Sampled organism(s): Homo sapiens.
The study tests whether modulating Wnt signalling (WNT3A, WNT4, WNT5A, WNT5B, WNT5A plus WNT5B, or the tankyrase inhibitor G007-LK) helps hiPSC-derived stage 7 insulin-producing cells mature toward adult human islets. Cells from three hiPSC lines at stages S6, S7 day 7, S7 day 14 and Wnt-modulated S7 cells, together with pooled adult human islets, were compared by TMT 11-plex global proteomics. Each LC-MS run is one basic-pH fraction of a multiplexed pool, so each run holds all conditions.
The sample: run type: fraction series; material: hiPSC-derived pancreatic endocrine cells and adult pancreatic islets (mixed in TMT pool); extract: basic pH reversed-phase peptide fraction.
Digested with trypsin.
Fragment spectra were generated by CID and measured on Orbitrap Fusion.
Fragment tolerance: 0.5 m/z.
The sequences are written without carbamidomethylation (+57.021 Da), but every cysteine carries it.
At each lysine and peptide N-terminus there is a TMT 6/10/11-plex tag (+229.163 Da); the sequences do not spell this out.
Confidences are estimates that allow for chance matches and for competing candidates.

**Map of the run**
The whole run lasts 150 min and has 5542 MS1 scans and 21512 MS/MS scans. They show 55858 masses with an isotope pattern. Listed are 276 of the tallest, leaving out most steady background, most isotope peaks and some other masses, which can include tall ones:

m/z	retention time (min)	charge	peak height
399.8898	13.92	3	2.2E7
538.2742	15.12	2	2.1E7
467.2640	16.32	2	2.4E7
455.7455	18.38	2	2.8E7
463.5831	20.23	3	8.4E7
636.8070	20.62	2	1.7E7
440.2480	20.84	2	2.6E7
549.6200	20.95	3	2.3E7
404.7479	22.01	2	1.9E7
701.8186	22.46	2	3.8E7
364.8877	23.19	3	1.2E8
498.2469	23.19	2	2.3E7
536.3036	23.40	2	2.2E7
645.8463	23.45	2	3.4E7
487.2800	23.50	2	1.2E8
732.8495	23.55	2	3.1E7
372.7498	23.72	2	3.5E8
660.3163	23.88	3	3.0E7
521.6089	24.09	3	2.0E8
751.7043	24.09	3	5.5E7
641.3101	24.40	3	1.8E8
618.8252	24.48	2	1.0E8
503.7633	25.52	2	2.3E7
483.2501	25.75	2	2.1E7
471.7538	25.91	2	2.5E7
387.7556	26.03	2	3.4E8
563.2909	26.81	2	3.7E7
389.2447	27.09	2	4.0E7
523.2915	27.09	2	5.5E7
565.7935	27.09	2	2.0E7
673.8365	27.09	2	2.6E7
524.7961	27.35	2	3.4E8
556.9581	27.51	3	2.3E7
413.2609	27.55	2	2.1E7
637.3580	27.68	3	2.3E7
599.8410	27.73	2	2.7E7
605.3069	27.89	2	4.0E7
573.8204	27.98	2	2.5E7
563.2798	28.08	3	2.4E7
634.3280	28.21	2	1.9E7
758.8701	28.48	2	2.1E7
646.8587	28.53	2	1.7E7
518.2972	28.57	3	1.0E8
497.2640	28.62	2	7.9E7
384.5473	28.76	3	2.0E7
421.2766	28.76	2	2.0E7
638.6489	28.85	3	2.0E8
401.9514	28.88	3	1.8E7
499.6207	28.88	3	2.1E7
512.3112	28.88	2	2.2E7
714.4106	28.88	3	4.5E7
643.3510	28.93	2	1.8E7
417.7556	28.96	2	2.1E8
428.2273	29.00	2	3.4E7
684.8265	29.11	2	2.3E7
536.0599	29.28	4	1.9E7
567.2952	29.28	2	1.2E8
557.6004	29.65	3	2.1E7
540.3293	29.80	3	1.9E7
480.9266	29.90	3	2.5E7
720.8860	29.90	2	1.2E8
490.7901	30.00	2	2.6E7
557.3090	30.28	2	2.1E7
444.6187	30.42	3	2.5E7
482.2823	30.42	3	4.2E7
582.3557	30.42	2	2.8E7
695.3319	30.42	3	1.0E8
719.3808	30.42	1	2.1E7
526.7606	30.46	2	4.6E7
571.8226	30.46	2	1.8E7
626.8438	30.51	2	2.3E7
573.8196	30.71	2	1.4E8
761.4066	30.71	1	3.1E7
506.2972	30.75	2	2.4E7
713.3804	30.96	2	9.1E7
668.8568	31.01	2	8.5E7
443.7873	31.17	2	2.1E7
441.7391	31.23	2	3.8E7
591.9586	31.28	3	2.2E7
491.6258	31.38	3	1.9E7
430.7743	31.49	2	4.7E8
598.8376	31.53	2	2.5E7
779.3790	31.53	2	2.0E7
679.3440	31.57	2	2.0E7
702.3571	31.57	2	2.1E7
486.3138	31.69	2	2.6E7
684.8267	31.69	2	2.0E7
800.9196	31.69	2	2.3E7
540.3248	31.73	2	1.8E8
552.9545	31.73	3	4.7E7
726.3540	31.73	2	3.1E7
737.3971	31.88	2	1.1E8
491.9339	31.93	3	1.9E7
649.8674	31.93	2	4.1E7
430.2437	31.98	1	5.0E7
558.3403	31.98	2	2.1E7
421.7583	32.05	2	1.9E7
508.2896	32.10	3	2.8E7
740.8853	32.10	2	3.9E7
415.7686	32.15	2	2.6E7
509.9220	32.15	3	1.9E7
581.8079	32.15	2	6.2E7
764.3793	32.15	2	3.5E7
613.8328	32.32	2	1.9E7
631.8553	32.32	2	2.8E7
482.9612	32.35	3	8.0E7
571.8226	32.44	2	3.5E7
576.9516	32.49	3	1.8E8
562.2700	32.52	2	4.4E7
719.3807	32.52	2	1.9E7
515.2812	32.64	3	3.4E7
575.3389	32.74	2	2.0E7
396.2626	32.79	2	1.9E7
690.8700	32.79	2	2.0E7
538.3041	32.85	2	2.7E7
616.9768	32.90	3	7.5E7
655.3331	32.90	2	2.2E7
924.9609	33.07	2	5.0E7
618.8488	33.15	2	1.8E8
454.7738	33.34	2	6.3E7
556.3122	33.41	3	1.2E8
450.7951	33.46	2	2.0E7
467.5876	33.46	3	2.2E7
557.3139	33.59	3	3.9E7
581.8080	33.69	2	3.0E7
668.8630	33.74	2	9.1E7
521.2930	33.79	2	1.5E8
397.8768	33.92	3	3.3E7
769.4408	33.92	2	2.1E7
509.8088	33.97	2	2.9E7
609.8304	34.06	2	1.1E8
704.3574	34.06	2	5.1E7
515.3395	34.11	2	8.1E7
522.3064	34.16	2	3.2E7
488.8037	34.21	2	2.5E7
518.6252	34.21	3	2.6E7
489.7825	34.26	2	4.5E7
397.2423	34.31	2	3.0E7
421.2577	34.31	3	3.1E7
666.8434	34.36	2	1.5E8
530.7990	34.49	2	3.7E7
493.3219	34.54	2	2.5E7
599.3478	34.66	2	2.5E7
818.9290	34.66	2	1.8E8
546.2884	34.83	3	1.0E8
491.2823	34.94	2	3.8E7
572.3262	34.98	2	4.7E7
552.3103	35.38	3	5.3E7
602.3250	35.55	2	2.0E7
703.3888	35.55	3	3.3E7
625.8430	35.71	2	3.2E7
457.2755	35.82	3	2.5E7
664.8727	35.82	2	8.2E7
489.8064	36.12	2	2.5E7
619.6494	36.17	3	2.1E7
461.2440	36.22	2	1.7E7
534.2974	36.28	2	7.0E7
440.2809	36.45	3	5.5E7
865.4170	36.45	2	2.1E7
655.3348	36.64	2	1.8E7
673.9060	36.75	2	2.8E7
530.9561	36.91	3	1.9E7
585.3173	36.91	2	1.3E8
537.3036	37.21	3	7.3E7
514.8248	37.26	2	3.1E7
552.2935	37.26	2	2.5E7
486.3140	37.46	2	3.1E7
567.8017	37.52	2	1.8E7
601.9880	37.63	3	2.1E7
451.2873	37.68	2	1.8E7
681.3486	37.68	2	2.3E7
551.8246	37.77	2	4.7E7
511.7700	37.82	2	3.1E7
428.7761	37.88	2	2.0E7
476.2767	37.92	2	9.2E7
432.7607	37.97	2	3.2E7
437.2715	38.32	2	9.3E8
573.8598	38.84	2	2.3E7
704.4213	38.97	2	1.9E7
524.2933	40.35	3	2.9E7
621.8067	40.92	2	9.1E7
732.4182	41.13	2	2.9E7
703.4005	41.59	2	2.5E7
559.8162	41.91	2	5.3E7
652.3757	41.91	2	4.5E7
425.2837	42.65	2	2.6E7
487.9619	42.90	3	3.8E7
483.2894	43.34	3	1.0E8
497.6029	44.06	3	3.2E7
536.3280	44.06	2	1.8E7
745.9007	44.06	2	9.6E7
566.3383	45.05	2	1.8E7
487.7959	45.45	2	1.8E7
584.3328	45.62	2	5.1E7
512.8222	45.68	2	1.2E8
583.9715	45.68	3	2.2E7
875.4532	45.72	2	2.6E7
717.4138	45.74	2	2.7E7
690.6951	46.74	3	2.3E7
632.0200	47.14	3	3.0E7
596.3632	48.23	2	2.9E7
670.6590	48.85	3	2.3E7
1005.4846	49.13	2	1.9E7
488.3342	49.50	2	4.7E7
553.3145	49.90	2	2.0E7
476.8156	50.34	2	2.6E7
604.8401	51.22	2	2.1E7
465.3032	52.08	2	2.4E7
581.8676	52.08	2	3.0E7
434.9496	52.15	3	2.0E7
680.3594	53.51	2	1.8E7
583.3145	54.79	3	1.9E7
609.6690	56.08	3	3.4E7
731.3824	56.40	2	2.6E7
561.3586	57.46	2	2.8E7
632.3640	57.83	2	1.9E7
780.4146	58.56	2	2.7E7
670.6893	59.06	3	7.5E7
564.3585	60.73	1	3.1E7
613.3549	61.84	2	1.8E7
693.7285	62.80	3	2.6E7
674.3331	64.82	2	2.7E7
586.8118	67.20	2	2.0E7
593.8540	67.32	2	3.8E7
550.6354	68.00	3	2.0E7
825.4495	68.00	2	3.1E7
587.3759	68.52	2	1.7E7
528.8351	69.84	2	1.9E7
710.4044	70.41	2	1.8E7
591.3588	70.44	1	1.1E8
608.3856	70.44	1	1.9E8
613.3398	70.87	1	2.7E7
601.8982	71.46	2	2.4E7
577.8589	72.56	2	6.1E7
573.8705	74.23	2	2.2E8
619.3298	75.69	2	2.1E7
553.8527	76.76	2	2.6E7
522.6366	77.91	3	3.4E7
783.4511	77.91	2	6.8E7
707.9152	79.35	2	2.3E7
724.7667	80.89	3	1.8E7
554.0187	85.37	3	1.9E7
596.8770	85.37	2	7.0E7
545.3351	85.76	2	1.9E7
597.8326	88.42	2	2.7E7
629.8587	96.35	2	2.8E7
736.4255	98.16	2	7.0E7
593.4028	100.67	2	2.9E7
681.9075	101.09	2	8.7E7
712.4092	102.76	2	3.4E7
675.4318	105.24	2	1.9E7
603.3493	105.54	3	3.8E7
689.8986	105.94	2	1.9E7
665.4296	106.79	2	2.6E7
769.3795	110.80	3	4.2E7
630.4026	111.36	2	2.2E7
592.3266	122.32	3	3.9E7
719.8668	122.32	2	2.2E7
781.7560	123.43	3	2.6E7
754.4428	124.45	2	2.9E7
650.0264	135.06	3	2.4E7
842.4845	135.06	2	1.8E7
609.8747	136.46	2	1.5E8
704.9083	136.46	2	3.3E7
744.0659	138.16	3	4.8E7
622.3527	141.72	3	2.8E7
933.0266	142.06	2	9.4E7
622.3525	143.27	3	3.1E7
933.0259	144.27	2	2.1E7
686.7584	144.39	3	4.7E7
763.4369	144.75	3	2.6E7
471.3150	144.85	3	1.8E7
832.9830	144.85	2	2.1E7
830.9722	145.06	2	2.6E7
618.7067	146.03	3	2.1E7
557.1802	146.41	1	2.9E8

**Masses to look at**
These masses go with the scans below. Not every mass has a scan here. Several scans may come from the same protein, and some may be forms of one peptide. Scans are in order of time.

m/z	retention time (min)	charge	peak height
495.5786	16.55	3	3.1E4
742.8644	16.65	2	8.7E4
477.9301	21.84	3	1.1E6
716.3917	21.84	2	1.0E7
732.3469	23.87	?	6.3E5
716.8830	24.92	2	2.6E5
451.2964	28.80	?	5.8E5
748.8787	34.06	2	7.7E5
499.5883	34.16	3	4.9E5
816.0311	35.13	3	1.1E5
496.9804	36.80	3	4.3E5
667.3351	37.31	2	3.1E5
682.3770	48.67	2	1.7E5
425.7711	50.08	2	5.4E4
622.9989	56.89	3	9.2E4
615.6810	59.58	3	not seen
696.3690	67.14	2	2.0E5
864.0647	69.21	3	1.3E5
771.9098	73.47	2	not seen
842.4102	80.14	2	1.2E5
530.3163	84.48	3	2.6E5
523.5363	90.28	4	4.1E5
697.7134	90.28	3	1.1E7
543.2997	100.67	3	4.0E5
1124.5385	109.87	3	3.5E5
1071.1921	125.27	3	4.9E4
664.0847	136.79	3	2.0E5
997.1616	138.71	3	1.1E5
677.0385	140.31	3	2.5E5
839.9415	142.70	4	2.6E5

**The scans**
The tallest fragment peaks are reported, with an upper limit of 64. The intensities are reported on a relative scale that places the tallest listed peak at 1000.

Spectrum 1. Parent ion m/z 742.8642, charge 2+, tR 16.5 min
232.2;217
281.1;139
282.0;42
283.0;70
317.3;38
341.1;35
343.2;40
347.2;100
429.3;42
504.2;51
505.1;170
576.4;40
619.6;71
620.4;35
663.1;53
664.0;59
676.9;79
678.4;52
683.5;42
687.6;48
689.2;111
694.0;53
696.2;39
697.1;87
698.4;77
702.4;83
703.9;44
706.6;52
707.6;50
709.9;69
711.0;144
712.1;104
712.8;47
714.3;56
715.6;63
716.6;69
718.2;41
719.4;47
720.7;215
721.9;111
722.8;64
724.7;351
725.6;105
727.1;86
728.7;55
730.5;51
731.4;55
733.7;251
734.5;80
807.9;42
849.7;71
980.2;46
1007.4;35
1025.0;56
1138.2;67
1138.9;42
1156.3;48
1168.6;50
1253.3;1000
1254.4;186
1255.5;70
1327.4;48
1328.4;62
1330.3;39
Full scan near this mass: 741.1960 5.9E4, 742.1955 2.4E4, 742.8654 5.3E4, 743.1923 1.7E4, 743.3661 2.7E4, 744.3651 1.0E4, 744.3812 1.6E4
Candidates:
1) SSTATTSCIN[Deamidated]GR, 99%
Annotated peaks:
- 232.2: y2
- 347.2: y3
- 505.1: b3
- 689.2: y6-H2O
- 733.7: precursor-H2O^2
- 980.2: y9
- 1007.4: b8-H2O
- 1138.2: b9
- 1253.3: b10
- 1254.4: b10 iso1

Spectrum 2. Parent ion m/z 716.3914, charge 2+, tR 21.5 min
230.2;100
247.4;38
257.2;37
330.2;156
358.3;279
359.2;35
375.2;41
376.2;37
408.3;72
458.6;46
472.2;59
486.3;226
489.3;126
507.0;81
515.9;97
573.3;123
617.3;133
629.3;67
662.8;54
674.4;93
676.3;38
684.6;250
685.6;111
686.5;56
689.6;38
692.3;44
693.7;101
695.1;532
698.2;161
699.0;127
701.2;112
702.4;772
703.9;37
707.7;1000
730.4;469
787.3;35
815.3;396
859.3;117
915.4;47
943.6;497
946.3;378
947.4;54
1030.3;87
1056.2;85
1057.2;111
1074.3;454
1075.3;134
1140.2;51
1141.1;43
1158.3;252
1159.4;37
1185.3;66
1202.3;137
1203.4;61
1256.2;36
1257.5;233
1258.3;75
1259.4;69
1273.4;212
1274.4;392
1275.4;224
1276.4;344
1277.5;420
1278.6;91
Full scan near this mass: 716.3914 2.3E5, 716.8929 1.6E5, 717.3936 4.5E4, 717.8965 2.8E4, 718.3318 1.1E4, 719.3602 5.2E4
Candidates:
1) QQSELQSQVR, 99%
Annotated peaks:
- 257.2: y2-NH3
- 330.2: a1
- 358.3: b1
- 359.2: b1 iso1
- 472.2: y4-NH3
- 486.3: b2
- 489.3: y4
- 573.3: b3
- 617.3: y5
- 674.4: a4
- 702.4: b4
- 707.7: precursor-H2O^2
- 730.4: y6
- 787.3: a5
- 815.3: b5
- 859.3: y7
- 943.6: b6
- 946.3: y8
- 947.4: y8 iso1
- 1030.3: b7
- 1074.3: y9
- 1075.3: y9 iso1
- 1257.5: b9
- 1258.3: b9 iso1

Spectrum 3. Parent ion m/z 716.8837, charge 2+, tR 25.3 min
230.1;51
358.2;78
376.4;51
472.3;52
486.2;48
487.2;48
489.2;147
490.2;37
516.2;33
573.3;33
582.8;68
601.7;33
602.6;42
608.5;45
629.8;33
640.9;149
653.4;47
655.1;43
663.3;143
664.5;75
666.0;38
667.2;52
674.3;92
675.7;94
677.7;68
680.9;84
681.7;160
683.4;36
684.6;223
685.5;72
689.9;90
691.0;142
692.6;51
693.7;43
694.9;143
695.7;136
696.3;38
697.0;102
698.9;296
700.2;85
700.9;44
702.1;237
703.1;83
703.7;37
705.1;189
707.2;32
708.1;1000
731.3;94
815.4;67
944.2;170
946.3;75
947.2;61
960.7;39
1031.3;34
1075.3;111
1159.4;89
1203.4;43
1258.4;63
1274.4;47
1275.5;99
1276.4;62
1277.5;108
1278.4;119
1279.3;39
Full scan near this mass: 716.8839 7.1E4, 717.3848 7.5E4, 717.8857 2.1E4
Compared with scan 2, the neutral mass is about 0.98 Da heavier. Recurring here: that scan's b1, b2, b3, b4, b5 and y4.
Candidates:
1) QQSELQ[Deamidated]SQVR, 95%
Annotated peaks:
- 358.2: b1
- 486.2: b2
- 489.2: y4
- 490.2: y4 iso1
- 573.3: b3
- 674.3: a4
- 702.1: b4
- 703.1: b4 iso1
- 708.1: precursor-H2O^2
- 731.3: y6
- 815.4: b5
- 944.2: b6
- 1031.3: b7
- 1075.3: y9
- 1159.4: b8
- 1258.4: b9

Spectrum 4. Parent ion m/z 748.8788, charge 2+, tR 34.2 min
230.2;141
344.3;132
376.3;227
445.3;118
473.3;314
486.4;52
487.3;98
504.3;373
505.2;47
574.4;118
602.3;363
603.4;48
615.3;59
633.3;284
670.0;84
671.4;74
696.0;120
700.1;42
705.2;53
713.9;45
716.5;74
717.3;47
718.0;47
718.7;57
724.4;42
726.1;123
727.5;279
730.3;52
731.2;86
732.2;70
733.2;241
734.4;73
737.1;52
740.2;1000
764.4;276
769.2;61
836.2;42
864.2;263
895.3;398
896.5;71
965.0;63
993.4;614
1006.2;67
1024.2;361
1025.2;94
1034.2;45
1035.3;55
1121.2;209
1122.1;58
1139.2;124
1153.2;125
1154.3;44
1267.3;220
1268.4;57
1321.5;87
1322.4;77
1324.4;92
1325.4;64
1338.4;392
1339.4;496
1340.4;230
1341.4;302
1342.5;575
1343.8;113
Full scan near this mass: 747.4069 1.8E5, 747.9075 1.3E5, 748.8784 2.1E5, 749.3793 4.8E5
Candidates:
1) NEEMMEQK, 99%
Annotated peaks:
- 344.3: b1
- 376.3: y1
- 445.3: a2
- 473.3: b2
- 486.4: y2-H2O
- 487.3: y2-NH3
- 504.3: y2
- 505.2: y2 iso1
- 574.4: a3
- 602.3: b3
- 603.4: b3 iso1
- 615.3: y3-H2O
- 633.3: y3
- 705.2: a4
- 733.2: b4
- 740.2: precursor-H2O^2
- 764.4: y4
- 864.2: b5
- 895.3: y5
- 896.5: y5 iso1
- 993.4: b6
- 1024.2: y6
- 1025.2: y6 iso1
- 1153.2: y7
- 1154.3: y7 iso1

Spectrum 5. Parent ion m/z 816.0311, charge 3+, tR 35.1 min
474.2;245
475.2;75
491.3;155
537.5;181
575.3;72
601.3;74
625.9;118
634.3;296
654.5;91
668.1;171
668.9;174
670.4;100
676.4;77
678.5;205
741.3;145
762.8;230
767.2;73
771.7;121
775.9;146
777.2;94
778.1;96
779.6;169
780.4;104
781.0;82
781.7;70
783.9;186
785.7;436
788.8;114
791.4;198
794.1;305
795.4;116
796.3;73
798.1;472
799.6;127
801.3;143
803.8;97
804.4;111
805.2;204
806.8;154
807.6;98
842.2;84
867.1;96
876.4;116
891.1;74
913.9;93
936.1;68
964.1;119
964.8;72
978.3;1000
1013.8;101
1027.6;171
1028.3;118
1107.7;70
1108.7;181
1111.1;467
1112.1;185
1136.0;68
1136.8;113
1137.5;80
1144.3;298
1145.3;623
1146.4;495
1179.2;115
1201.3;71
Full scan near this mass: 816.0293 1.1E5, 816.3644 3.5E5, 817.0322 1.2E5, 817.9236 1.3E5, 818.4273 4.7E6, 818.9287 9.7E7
Candidates:
1) GCQTEASSERPFSCEVCGR, 99%
Annotated peaks:
- 491.3: y4
- 575.3: b3
- 634.3: y10^2
- 668.1: b10^2
- 676.4: b4
- 785.7: y13^2
- 805.2: b5
- 867.1: y7
- 876.4: b6
- 913.9: b14^2
- 978.3: b15^2
- 1111.1: y9
- 1112.1: y9 iso1

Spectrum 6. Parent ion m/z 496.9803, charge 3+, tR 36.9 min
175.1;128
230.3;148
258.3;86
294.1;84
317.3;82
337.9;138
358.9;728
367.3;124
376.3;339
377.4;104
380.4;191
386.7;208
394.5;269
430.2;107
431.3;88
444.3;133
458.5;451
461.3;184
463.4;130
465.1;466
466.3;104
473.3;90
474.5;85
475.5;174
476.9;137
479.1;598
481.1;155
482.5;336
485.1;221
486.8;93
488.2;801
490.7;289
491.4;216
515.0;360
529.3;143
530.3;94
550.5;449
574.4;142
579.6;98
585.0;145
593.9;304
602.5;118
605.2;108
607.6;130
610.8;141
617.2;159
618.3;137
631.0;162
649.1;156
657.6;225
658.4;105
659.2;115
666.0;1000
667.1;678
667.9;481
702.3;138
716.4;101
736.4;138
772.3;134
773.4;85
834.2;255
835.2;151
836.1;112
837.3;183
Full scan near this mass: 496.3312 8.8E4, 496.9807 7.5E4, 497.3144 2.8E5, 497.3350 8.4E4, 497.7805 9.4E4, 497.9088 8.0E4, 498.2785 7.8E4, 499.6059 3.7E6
Candidates:
1) KSLQLASQR, 99%
Annotated peaks:
- 175.1: y1
- 337.9: b2^2
- 394.5: b3^2
- 458.5: b4^2
- 461.3: y4
- 515.0: b5^2
- 550.5: b6^2
- 574.4: y5
- 593.9: b7^2
- 702.3: y6

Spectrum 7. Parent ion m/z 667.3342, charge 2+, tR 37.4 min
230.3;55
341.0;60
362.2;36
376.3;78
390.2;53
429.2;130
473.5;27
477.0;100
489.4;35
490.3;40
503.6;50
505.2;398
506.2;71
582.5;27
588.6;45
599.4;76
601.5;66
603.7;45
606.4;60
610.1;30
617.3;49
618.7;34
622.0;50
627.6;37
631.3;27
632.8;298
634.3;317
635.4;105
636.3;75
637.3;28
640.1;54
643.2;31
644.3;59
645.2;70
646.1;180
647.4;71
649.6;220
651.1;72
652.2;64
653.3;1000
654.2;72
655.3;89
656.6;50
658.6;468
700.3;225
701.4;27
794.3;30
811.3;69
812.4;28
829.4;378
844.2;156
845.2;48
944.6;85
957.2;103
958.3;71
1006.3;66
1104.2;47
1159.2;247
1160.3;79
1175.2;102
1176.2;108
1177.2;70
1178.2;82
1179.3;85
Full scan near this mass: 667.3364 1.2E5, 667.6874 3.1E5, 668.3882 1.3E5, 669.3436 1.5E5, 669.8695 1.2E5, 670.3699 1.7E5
Candidates:
1) CDEPILSN[Deamidated]R, 80%
2) other, 20%
Annotated peaks:
- 362.2: a1
- 390.2: b1
- 477.0: a2
- 490.3: y4
- 505.2: b2
- 506.2: b2 iso1
- 606.4: a3
- 634.3: b3
- 635.4: b3 iso1
- 658.6: precursor-H2O^2
- 700.3: y6
- 701.4: y6 iso1
- 811.3: y7-H2O
- 829.4: y7
- 844.2: b5
- 845.2: b5 iso1
- 944.6: y8
- 957.2: b6
- 958.3: b6 iso1

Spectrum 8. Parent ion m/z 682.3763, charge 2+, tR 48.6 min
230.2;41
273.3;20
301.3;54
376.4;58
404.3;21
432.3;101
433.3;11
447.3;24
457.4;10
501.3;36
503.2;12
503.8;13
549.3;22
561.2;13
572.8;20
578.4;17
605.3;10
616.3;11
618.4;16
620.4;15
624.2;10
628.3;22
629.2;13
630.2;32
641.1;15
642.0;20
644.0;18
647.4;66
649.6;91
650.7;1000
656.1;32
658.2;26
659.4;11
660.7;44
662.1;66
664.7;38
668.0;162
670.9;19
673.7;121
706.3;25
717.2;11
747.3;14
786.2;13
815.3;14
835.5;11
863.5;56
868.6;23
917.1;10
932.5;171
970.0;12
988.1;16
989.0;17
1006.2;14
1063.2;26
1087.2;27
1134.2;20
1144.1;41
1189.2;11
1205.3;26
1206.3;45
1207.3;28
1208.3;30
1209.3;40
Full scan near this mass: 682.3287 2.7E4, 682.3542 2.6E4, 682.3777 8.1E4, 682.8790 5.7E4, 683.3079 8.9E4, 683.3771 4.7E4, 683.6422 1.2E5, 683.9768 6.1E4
Candidates:
1) AMPEQMAK, 99%
Annotated peaks:
- 273.3: a1
- 301.3: b1
- 376.4: y1
- 404.3: a2
- 432.3: b2
- 433.3: b2 iso1
- 447.3: y2
- 501.3: a3
- 658.2: b4
- 673.7: precursor-H2O^2
- 706.3: y4
- 932.5: y6

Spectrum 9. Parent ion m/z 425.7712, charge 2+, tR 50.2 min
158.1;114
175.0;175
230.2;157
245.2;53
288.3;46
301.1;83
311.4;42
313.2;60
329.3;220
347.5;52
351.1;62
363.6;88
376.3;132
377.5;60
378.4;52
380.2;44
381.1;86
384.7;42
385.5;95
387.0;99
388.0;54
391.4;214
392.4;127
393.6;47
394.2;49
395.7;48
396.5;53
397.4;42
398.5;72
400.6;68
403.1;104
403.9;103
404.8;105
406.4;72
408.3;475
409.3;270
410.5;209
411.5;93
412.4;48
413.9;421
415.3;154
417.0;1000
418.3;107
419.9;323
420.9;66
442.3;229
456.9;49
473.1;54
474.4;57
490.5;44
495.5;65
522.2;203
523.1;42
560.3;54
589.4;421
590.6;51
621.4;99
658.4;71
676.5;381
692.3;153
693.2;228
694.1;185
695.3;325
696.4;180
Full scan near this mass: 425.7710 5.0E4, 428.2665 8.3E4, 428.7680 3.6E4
Candidates: unknown

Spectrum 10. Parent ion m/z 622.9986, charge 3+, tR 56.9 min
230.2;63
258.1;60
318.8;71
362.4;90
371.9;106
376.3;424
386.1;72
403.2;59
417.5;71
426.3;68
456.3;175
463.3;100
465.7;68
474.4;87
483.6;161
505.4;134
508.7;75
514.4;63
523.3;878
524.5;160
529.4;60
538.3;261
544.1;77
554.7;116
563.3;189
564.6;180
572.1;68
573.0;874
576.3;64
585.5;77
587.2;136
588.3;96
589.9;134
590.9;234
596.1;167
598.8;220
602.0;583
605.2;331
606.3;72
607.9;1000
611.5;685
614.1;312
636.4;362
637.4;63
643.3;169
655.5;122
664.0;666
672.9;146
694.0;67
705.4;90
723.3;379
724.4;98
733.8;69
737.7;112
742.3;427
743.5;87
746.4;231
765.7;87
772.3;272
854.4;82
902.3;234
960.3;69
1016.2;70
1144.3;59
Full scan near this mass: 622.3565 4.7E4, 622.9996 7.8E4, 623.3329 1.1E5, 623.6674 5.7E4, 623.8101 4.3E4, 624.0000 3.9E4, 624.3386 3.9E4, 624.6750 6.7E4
Candidates:
1) EVANVCNQSLM[Oxidation]K, 99%
Annotated peaks:
- 318.8: y3^2
- 362.4: y4^2
- 376.3: y1
- 426.3: y5^2
- 474.4: y6-H2O^2
- 483.6: y6^2
- 508.7: b7^2
- 523.3: y2
- 524.5: y2 iso1
- 529.4: b3
- 563.3: y7^2
- 573.0: b8^2
- 636.4: y3
- 637.4: y3 iso1
- 643.3: b4
- 664.0: b10-H2O^2
- 672.9: b10^2
- 705.4: y10^2 or y4-H2O
- 723.3: y4
- 742.3: b5
- 743.5: b5 iso1
- 902.3: b6

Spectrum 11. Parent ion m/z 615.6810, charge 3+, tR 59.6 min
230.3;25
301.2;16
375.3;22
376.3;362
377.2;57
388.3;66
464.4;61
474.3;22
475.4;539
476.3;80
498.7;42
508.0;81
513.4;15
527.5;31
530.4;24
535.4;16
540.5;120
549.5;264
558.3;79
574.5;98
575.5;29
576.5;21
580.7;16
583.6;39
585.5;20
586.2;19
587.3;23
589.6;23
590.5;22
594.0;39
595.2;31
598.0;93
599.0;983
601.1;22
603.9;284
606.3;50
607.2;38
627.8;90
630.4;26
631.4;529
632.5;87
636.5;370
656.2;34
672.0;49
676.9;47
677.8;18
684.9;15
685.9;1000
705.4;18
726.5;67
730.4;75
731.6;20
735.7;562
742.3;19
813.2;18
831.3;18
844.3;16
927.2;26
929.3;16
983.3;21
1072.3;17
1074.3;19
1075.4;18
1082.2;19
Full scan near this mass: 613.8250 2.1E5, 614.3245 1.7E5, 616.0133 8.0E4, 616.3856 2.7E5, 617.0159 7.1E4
Candidates:
1) SAPPCANSTVGVVK, 99%
Annotated peaks:
- 376.3: y1
- 377.2: y1 iso1
- 388.3: b2
- 464.4: b7^2
- 475.4: y2
- 476.3: y2 iso1
- 508.0: b8^2 or y8-H2O^2
- 549.5: b9-H2O^2
- 558.3: b9^2
- 574.5: y3
- 575.5: y3 iso1
- 599.0: b10-H2O^2
- 631.4: y4
- 636.5: b11^2
- 672.0: y11-H2O^2
- 676.9: b12-H2O^2
- 685.9: b12^2
- 726.5: b13-H2O^2
- 730.4: y5
- 735.7: b13^2

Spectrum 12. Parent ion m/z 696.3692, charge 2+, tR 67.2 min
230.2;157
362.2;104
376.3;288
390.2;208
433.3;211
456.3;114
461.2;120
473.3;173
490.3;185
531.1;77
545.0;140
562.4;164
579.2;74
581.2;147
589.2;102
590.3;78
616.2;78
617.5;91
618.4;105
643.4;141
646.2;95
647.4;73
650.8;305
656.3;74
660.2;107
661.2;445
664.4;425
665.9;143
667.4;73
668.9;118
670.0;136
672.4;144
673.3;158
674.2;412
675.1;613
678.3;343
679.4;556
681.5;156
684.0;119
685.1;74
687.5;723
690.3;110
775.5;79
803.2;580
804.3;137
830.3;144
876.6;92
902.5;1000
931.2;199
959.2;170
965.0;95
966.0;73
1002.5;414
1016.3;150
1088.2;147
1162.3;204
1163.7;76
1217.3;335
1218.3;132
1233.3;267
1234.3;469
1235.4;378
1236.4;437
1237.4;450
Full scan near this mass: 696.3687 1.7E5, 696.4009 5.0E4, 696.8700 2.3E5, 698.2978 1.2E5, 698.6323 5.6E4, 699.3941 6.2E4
Candidates:
1) CATQLVWER, 99%
Annotated peaks:
- 362.2: a1
- 390.2: b1
- 433.3: a2
- 461.2: b2
- 490.3: y3
- 562.4: b3
- 589.2: y4
- 672.4: b4-H2O
- 673.3: b4-NH3
- 687.5: precursor-H2O^2
- 690.3: b4
- 775.5: a5
- 803.2: b5
- 804.3: b5 iso1
- 830.3: y6
- 902.5: b6
- 931.2: y7
- 1002.5: y8
- 1217.3: b8
- 1218.3: b8 iso1

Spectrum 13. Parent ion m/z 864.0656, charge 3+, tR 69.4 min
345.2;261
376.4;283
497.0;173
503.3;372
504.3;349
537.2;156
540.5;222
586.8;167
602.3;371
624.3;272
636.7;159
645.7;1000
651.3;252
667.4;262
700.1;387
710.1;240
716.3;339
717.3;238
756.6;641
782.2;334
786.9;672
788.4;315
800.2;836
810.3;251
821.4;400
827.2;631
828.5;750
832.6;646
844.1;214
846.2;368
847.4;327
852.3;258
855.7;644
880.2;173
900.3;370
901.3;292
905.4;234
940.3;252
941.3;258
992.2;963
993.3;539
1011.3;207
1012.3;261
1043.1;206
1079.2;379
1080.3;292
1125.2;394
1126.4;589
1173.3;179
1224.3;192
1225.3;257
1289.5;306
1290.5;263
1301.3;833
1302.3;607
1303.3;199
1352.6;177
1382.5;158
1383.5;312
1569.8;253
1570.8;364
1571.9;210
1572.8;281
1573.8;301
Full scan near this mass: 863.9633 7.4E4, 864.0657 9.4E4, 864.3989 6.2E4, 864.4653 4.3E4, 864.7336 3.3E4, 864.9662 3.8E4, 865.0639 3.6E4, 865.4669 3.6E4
Candidates:
1) CSDNSSYEEPLSPISASSSTSR, 90%
Annotated peaks:
- 537.2: y5
- 540.5: y11^2
- 624.3: y6
- 645.7: y13^2
- 651.3: b9^2
- 710.1: y14^2
- 756.6: b11^2
- 782.2: y8
- 800.2: b12^2
- 852.3: a6
- 855.7: y16^2
- 880.2: b6
- 905.4: b14^2
- 992.2: y10
- 993.3: y10 iso1
- 1043.1: b7
- 1079.2: y11
- 1080.3: y11 iso1
- 1289.5: y13
- 1290.5: y13 iso1
- 1301.3: b9
- 1302.3: b9 iso1

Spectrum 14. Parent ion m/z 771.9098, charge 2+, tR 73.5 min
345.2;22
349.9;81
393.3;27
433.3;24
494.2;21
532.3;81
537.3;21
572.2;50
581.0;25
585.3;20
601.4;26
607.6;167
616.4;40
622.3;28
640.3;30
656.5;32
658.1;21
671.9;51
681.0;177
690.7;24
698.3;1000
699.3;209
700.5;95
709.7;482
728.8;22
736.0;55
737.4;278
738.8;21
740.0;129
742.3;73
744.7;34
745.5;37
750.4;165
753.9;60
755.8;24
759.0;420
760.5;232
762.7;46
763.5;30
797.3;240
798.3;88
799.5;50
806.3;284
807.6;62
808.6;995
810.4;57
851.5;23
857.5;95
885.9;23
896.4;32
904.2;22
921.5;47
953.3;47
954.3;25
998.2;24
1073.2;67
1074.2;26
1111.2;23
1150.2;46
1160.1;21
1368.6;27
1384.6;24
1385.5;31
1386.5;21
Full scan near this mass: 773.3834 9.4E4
Candidates:
1) YTQN[Deamidated]NFITGVR, 80%
2) other, 20%
Annotated peaks:
- 393.3: b1
- 494.2: b2
- 622.3: b3
- 737.4: b4
- 806.3: y7
- 851.5: b5
- 921.5: y8
- 1368.6: b10

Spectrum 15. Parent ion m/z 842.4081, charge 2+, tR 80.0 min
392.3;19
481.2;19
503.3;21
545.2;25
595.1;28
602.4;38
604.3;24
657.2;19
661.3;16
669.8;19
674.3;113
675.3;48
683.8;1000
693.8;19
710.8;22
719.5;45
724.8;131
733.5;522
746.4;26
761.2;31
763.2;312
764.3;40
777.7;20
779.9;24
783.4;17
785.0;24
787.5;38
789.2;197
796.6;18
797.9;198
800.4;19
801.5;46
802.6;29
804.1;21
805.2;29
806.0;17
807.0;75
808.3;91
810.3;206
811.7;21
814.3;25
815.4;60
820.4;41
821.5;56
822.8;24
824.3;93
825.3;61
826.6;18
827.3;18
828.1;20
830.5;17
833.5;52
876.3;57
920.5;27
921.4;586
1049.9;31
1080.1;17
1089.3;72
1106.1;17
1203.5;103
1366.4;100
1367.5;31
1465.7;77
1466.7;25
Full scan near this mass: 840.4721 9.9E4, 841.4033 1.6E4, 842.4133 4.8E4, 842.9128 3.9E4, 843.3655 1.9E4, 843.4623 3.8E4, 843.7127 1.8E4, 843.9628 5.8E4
Candidates:
1) TGDTGM[Oxidation]LPANYVEA, 99%
Annotated peaks:
- 481.2: y4
- 503.3: b3
- 595.1: y5
- 604.3: b4
- 763.2: y7
- 764.3: y7 iso1
- 808.3: b6
- 833.5: precursor-H2O^2
- 876.3: y8
- 921.4: b7
- 1089.3: b9
- 1203.5: b10
- 1366.4: b11
- 1367.5: b11 iso1
- 1465.7: b12
- 1466.7: b12 iso1

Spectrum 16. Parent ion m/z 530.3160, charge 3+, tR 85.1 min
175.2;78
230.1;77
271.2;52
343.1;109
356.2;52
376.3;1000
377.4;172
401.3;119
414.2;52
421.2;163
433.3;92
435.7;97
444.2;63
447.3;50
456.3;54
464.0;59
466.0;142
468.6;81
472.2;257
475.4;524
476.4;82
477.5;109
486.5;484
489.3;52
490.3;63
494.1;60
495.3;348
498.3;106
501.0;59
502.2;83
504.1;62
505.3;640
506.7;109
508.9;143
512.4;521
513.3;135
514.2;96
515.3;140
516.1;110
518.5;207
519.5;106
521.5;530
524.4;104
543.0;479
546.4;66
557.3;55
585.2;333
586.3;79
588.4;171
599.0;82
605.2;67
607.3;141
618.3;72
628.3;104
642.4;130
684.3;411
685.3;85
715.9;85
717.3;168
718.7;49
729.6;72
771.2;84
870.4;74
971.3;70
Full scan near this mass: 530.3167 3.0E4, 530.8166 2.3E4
Candidates:
1) LAEVSQNIEK, 99%
Annotated peaks:
- 343.1: b1
- 356.2: b5-H2O^2
- 376.3: y1
- 377.4: y1 iso1
- 414.2: b2
- 477.5: b7-H2O^2
- 486.5: b7^2
- 505.3: y2
- 543.0: b8^2
- 588.4: y8^2
- 607.3: b9^2
- 618.3: y3
- 642.4: b4

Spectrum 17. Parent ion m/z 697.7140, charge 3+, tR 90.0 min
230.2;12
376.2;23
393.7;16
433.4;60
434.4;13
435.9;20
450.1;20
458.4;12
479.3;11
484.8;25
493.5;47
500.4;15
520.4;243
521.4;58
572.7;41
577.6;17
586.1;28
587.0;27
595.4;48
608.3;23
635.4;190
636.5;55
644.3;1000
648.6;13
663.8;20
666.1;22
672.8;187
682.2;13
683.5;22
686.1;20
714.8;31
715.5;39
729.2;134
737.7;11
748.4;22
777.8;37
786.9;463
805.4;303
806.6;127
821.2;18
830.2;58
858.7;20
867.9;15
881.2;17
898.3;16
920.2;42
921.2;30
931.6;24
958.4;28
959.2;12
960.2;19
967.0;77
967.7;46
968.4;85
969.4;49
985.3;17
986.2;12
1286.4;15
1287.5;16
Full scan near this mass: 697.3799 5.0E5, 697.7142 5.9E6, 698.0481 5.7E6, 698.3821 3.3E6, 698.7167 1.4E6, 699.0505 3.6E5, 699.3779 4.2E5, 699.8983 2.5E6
Candidates:
1) NRPTSISWDGLDSGK, 99%
Annotated peaks:
- 376.2: y1
- 433.4: y2
- 434.4: y2 iso1
- 493.5: b7^2
- 520.4: y3
- 521.4: y3 iso1
- 635.4: y4
- 636.5: y4 iso1
- 644.3: b9^2
- 672.8: b10^2
- 729.2: b11^2
- 748.4: y5
- 786.9: b12^2
- 805.4: y6
- 830.2: b13^2

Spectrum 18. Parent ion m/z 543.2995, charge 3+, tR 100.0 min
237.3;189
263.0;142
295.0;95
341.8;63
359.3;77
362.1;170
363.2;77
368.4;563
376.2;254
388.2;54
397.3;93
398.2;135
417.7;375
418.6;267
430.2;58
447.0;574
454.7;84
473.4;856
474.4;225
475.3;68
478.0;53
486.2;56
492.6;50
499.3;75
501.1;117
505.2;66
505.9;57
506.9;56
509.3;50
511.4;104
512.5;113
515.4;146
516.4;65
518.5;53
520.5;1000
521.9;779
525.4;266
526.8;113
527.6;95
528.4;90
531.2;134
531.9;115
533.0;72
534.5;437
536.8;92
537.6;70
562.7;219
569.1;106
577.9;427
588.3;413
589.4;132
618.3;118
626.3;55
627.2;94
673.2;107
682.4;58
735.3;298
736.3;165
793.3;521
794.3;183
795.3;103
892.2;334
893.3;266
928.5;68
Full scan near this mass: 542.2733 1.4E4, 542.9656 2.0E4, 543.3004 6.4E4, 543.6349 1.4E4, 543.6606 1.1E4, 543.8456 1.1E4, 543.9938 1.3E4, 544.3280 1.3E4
Candidates:
1) TFDSIVM[Oxidation]DPK at M+1, 90%
2) RSDFDFSAPK, 10%
The fragments do not clearly separate these candidates.
Annotated peaks, taking the likeliest candidate:
- 237.3: y2^2
- 376.2: y1
- 388.2: b5-H2O^2
- 397.3: b5^2
- 417.7: y5^2
- 447.0: b6^2
- 473.4: y2
- 511.4: b7-H2O^2
- 520.5: b7^2
- 577.9: b8^2
- 588.3: y3
- 589.4: y3 iso1
- 626.3: b9^2
- 735.3: y4
- 736.3: y4 iso1
- 793.3: b5
- 794.3: b5 iso1

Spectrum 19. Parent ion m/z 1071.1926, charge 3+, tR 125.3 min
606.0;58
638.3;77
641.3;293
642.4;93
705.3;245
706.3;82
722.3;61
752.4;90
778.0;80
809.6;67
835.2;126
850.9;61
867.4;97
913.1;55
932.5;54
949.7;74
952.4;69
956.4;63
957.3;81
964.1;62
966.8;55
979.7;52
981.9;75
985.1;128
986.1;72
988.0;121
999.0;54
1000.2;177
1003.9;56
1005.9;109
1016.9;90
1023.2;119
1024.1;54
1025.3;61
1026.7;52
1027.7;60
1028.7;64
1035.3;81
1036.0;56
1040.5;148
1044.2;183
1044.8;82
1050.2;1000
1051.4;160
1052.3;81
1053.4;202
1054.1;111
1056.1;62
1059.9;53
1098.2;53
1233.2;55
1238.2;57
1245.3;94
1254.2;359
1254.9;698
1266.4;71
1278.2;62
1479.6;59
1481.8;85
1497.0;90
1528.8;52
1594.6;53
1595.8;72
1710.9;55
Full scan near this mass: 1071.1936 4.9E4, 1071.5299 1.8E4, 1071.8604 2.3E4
Candidates:
1) NM[Oxidation]VDPKDIDDDLEGEVTEECGK, 99%
Annotated peaks:
- 705.3: b4
- 706.3: b4 iso1
- 722.3: y4
- 752.4: b9^2
- 809.6: b10^2
- 867.4: b11^2
- 913.1: y14^2
- 952.4: y6
- 988.0: b13^2
- 1016.9: b14^2
- 1051.4: y7
- 1052.3: y7 iso1
- 1245.3: y18-H2O^2 or b18^2
- 1254.2: y18^2
- 1479.6: y11
- 1594.6: y12

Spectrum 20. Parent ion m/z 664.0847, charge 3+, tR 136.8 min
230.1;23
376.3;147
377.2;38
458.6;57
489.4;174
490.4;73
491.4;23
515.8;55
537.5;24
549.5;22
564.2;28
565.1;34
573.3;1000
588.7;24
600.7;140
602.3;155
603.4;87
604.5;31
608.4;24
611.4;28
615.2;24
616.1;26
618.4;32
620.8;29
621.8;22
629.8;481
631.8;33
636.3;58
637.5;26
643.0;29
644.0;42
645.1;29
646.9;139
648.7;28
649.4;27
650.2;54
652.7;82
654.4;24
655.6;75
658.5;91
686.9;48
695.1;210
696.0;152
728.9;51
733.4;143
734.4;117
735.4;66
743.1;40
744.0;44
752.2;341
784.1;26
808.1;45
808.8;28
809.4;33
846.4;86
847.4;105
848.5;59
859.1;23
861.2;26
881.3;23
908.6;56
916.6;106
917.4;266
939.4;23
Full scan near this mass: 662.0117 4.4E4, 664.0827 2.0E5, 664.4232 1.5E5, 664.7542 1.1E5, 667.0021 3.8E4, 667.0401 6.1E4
Candidates:
1) KTLNNDIMLIK, 99%
Annotated peaks:
- 376.3: y1
- 377.2: y1 iso1
- 489.4: y2
- 490.4: y2 iso1
- 573.3: b6^2
- 602.3: y3
- 629.8: b7^2
- 695.1: b8^2
- 733.4: y4
- 846.4: y5

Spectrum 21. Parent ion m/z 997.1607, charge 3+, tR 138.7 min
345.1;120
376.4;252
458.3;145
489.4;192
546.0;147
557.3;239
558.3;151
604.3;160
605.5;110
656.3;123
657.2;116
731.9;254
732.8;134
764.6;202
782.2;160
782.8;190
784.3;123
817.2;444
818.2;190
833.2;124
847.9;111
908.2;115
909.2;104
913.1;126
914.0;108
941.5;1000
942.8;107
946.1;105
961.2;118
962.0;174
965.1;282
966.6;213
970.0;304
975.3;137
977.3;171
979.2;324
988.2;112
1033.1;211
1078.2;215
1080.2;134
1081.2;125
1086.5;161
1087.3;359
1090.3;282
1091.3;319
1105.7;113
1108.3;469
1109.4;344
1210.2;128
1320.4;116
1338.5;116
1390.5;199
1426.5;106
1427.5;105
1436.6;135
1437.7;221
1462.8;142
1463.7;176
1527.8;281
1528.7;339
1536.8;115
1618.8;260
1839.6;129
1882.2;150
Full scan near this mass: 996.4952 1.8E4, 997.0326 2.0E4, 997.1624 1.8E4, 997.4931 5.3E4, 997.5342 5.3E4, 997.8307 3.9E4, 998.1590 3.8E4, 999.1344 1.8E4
Candidates:
1) NHNSLLSLPQEPYSFSEPAQQAM[Oxidation]R, 90%
Annotated peaks:
- 731.9: b11^2
- 764.6: y13^2
- 817.2: y7
- 818.2: y7 iso1
- 908.2: b6
- 941.5: y16^2
- 946.1: y8
- 970.0: b15-H2O^2
- 977.3: b7-H2O
- 979.2: b15^2
- 1033.1: y9
- 1087.3: b17^2
- 1090.3: b8-H2O
- 1091.3: b8-NH3
- 1108.3: b8
- 1109.4: b8 iso1
- 1462.8: b11

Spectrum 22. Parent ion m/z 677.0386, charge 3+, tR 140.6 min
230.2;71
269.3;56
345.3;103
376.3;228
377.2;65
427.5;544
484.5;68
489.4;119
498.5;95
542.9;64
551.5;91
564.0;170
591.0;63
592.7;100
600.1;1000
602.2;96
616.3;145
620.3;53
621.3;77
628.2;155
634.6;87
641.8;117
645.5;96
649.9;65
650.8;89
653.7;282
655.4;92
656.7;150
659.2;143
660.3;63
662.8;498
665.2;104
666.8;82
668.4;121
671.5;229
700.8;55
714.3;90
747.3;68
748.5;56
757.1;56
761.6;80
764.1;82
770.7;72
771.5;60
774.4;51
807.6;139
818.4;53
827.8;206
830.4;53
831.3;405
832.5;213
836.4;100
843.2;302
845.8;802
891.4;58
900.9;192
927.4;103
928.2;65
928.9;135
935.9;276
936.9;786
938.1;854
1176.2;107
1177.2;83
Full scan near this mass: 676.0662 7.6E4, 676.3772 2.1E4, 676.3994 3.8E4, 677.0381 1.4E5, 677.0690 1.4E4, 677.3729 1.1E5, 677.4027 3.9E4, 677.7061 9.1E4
Candidates:
1) DASLMVTNDGATILK, carrying a sodium ion in place of a proton (+21.982 Da) at an undetermined site, 90%
Annotated peaks:
- 345.3: b1
- 376.3: y1
- 377.2: y1 iso1
- 489.4: y2
- 591.0: b9-H2O^2
- 592.7: y9^2
- 600.1: b9^2
- 602.2: y3
- 616.3: b4
- 628.2: b10^2
- 641.8: y10^2
- 714.3: b12^2
- 747.3: b5
- 764.1: y12^2
- 770.7: b13^2
- 774.4: y5
- 807.6: y13^2
- 827.8: b14^2
- 831.3: y6
- 832.5: y6 iso1
- 843.2: y14^2

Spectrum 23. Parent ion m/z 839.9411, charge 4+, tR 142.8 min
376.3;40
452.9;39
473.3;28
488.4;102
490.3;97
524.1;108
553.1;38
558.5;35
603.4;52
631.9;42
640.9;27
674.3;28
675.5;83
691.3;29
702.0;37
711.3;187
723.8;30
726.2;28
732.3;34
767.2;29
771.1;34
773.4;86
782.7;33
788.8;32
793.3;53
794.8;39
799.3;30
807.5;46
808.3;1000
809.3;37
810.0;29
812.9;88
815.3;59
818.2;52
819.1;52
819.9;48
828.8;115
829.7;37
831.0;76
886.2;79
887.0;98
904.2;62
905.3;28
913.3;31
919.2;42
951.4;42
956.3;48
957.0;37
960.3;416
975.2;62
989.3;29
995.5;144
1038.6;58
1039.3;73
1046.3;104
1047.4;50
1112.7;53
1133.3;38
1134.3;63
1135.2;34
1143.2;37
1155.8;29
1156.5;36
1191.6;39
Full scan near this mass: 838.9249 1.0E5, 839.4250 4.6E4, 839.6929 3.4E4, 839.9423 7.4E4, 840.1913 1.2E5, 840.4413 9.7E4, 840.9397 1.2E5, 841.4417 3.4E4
Candidates:
1) QSTQVMAASM[Oxidation]SAFDPLKNQDEINK, 98%
Annotated peaks:
- 488.4: y6^2 or b7^2
- 490.3: y2
- 674.3: b4
- 711.3: b12-NH3^2 or b12-H2O^2
- 732.3: y4
- 773.4: b5
- 828.8: y10^2
- 904.2: b6
- 905.3: b6 iso1
- 960.3: y12^2
- 995.5: y13^2
- 1046.3: b8
- 1047.4: b8 iso1
- 1133.3: b9

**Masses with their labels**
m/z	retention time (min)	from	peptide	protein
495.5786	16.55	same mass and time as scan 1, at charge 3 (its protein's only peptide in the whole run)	SSTATTSCIN[Deamidated]GR	ELAPOR2 (rests on one peptide)
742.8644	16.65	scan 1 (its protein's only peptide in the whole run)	SSTATTSCIN[Deamidated]GR	ELAPOR2 (rests on one peptide)
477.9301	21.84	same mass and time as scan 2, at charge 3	QQSELQSQVR	LASP1
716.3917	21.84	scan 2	QQSELQSQVR	LASP1
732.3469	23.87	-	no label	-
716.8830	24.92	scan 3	QQSELQ[Deamidated]SQVR	LASP1
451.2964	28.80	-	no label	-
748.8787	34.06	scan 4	NEEMMEQK	GBP2
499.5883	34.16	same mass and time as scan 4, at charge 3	NEEMMEQK	GBP2
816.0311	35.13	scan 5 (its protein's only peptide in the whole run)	GCQTEASSERPFSCEVCGR	ZNF646 (rests on one peptide)
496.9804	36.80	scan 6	KSLQLASQR	SKIC3
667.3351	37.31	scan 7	CDEPILSN[Deamidated]R (uncertain)	PEBP1, if the peptide is right
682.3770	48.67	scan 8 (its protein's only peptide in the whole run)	AMPEQMAK	UBN1 (rests on one peptide)
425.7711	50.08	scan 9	no label	-
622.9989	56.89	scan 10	EVANVCNQSLM[Oxidation]K	VAC14
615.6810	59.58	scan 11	SAPPCANSTVGVVK	C2CD5
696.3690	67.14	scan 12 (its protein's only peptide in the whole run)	CATQLVWER	SRR (rests on one peptide)
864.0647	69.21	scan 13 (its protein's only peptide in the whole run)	CSDNSSYEEPLSPISASSSTSR	PHC2 (rests on one peptide)
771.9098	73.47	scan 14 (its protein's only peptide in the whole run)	YTQN[Deamidated]NFITGVR (uncertain)	SLC30A9, if the peptide is right (rests on one peptide)
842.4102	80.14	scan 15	TGDTGM[Oxidation]LPANYVEA	LASP1
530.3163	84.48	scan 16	LAEVSQNIEK	FNBP1
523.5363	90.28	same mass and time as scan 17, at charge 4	NRPTSISWDGLDSGK	PEBP1
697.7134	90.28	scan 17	NRPTSISWDGLDSGK	PEBP1
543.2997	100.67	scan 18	TFDSIVM[Oxidation]DPK at M+1	PDIA4
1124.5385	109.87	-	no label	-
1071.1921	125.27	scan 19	NM[Oxidation]VDPKDIDDDLEGEVTEECGK	PUF60
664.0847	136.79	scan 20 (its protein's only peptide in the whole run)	KTLNNDIMLIK	PRSS1 (rests on one peptide)
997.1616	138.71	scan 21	NHNSLLSLPQEPYSFSEPAQQAM[Oxidation]R	GAA
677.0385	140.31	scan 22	DASLMVTNDGATILK + a sodium ion in place of a proton (+21.982 Da) (site open)	CCT2
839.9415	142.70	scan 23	QSTQVMAASM[Oxidation]SAFDPLKNQDEINK	TFG

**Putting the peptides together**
- Scans 2, 3 and 15: 2 peptides of LIM and SH3 domain protein 1 (LASP1, Q14847). These scans cover residues 76-85 and 247-260 of its 261 residues.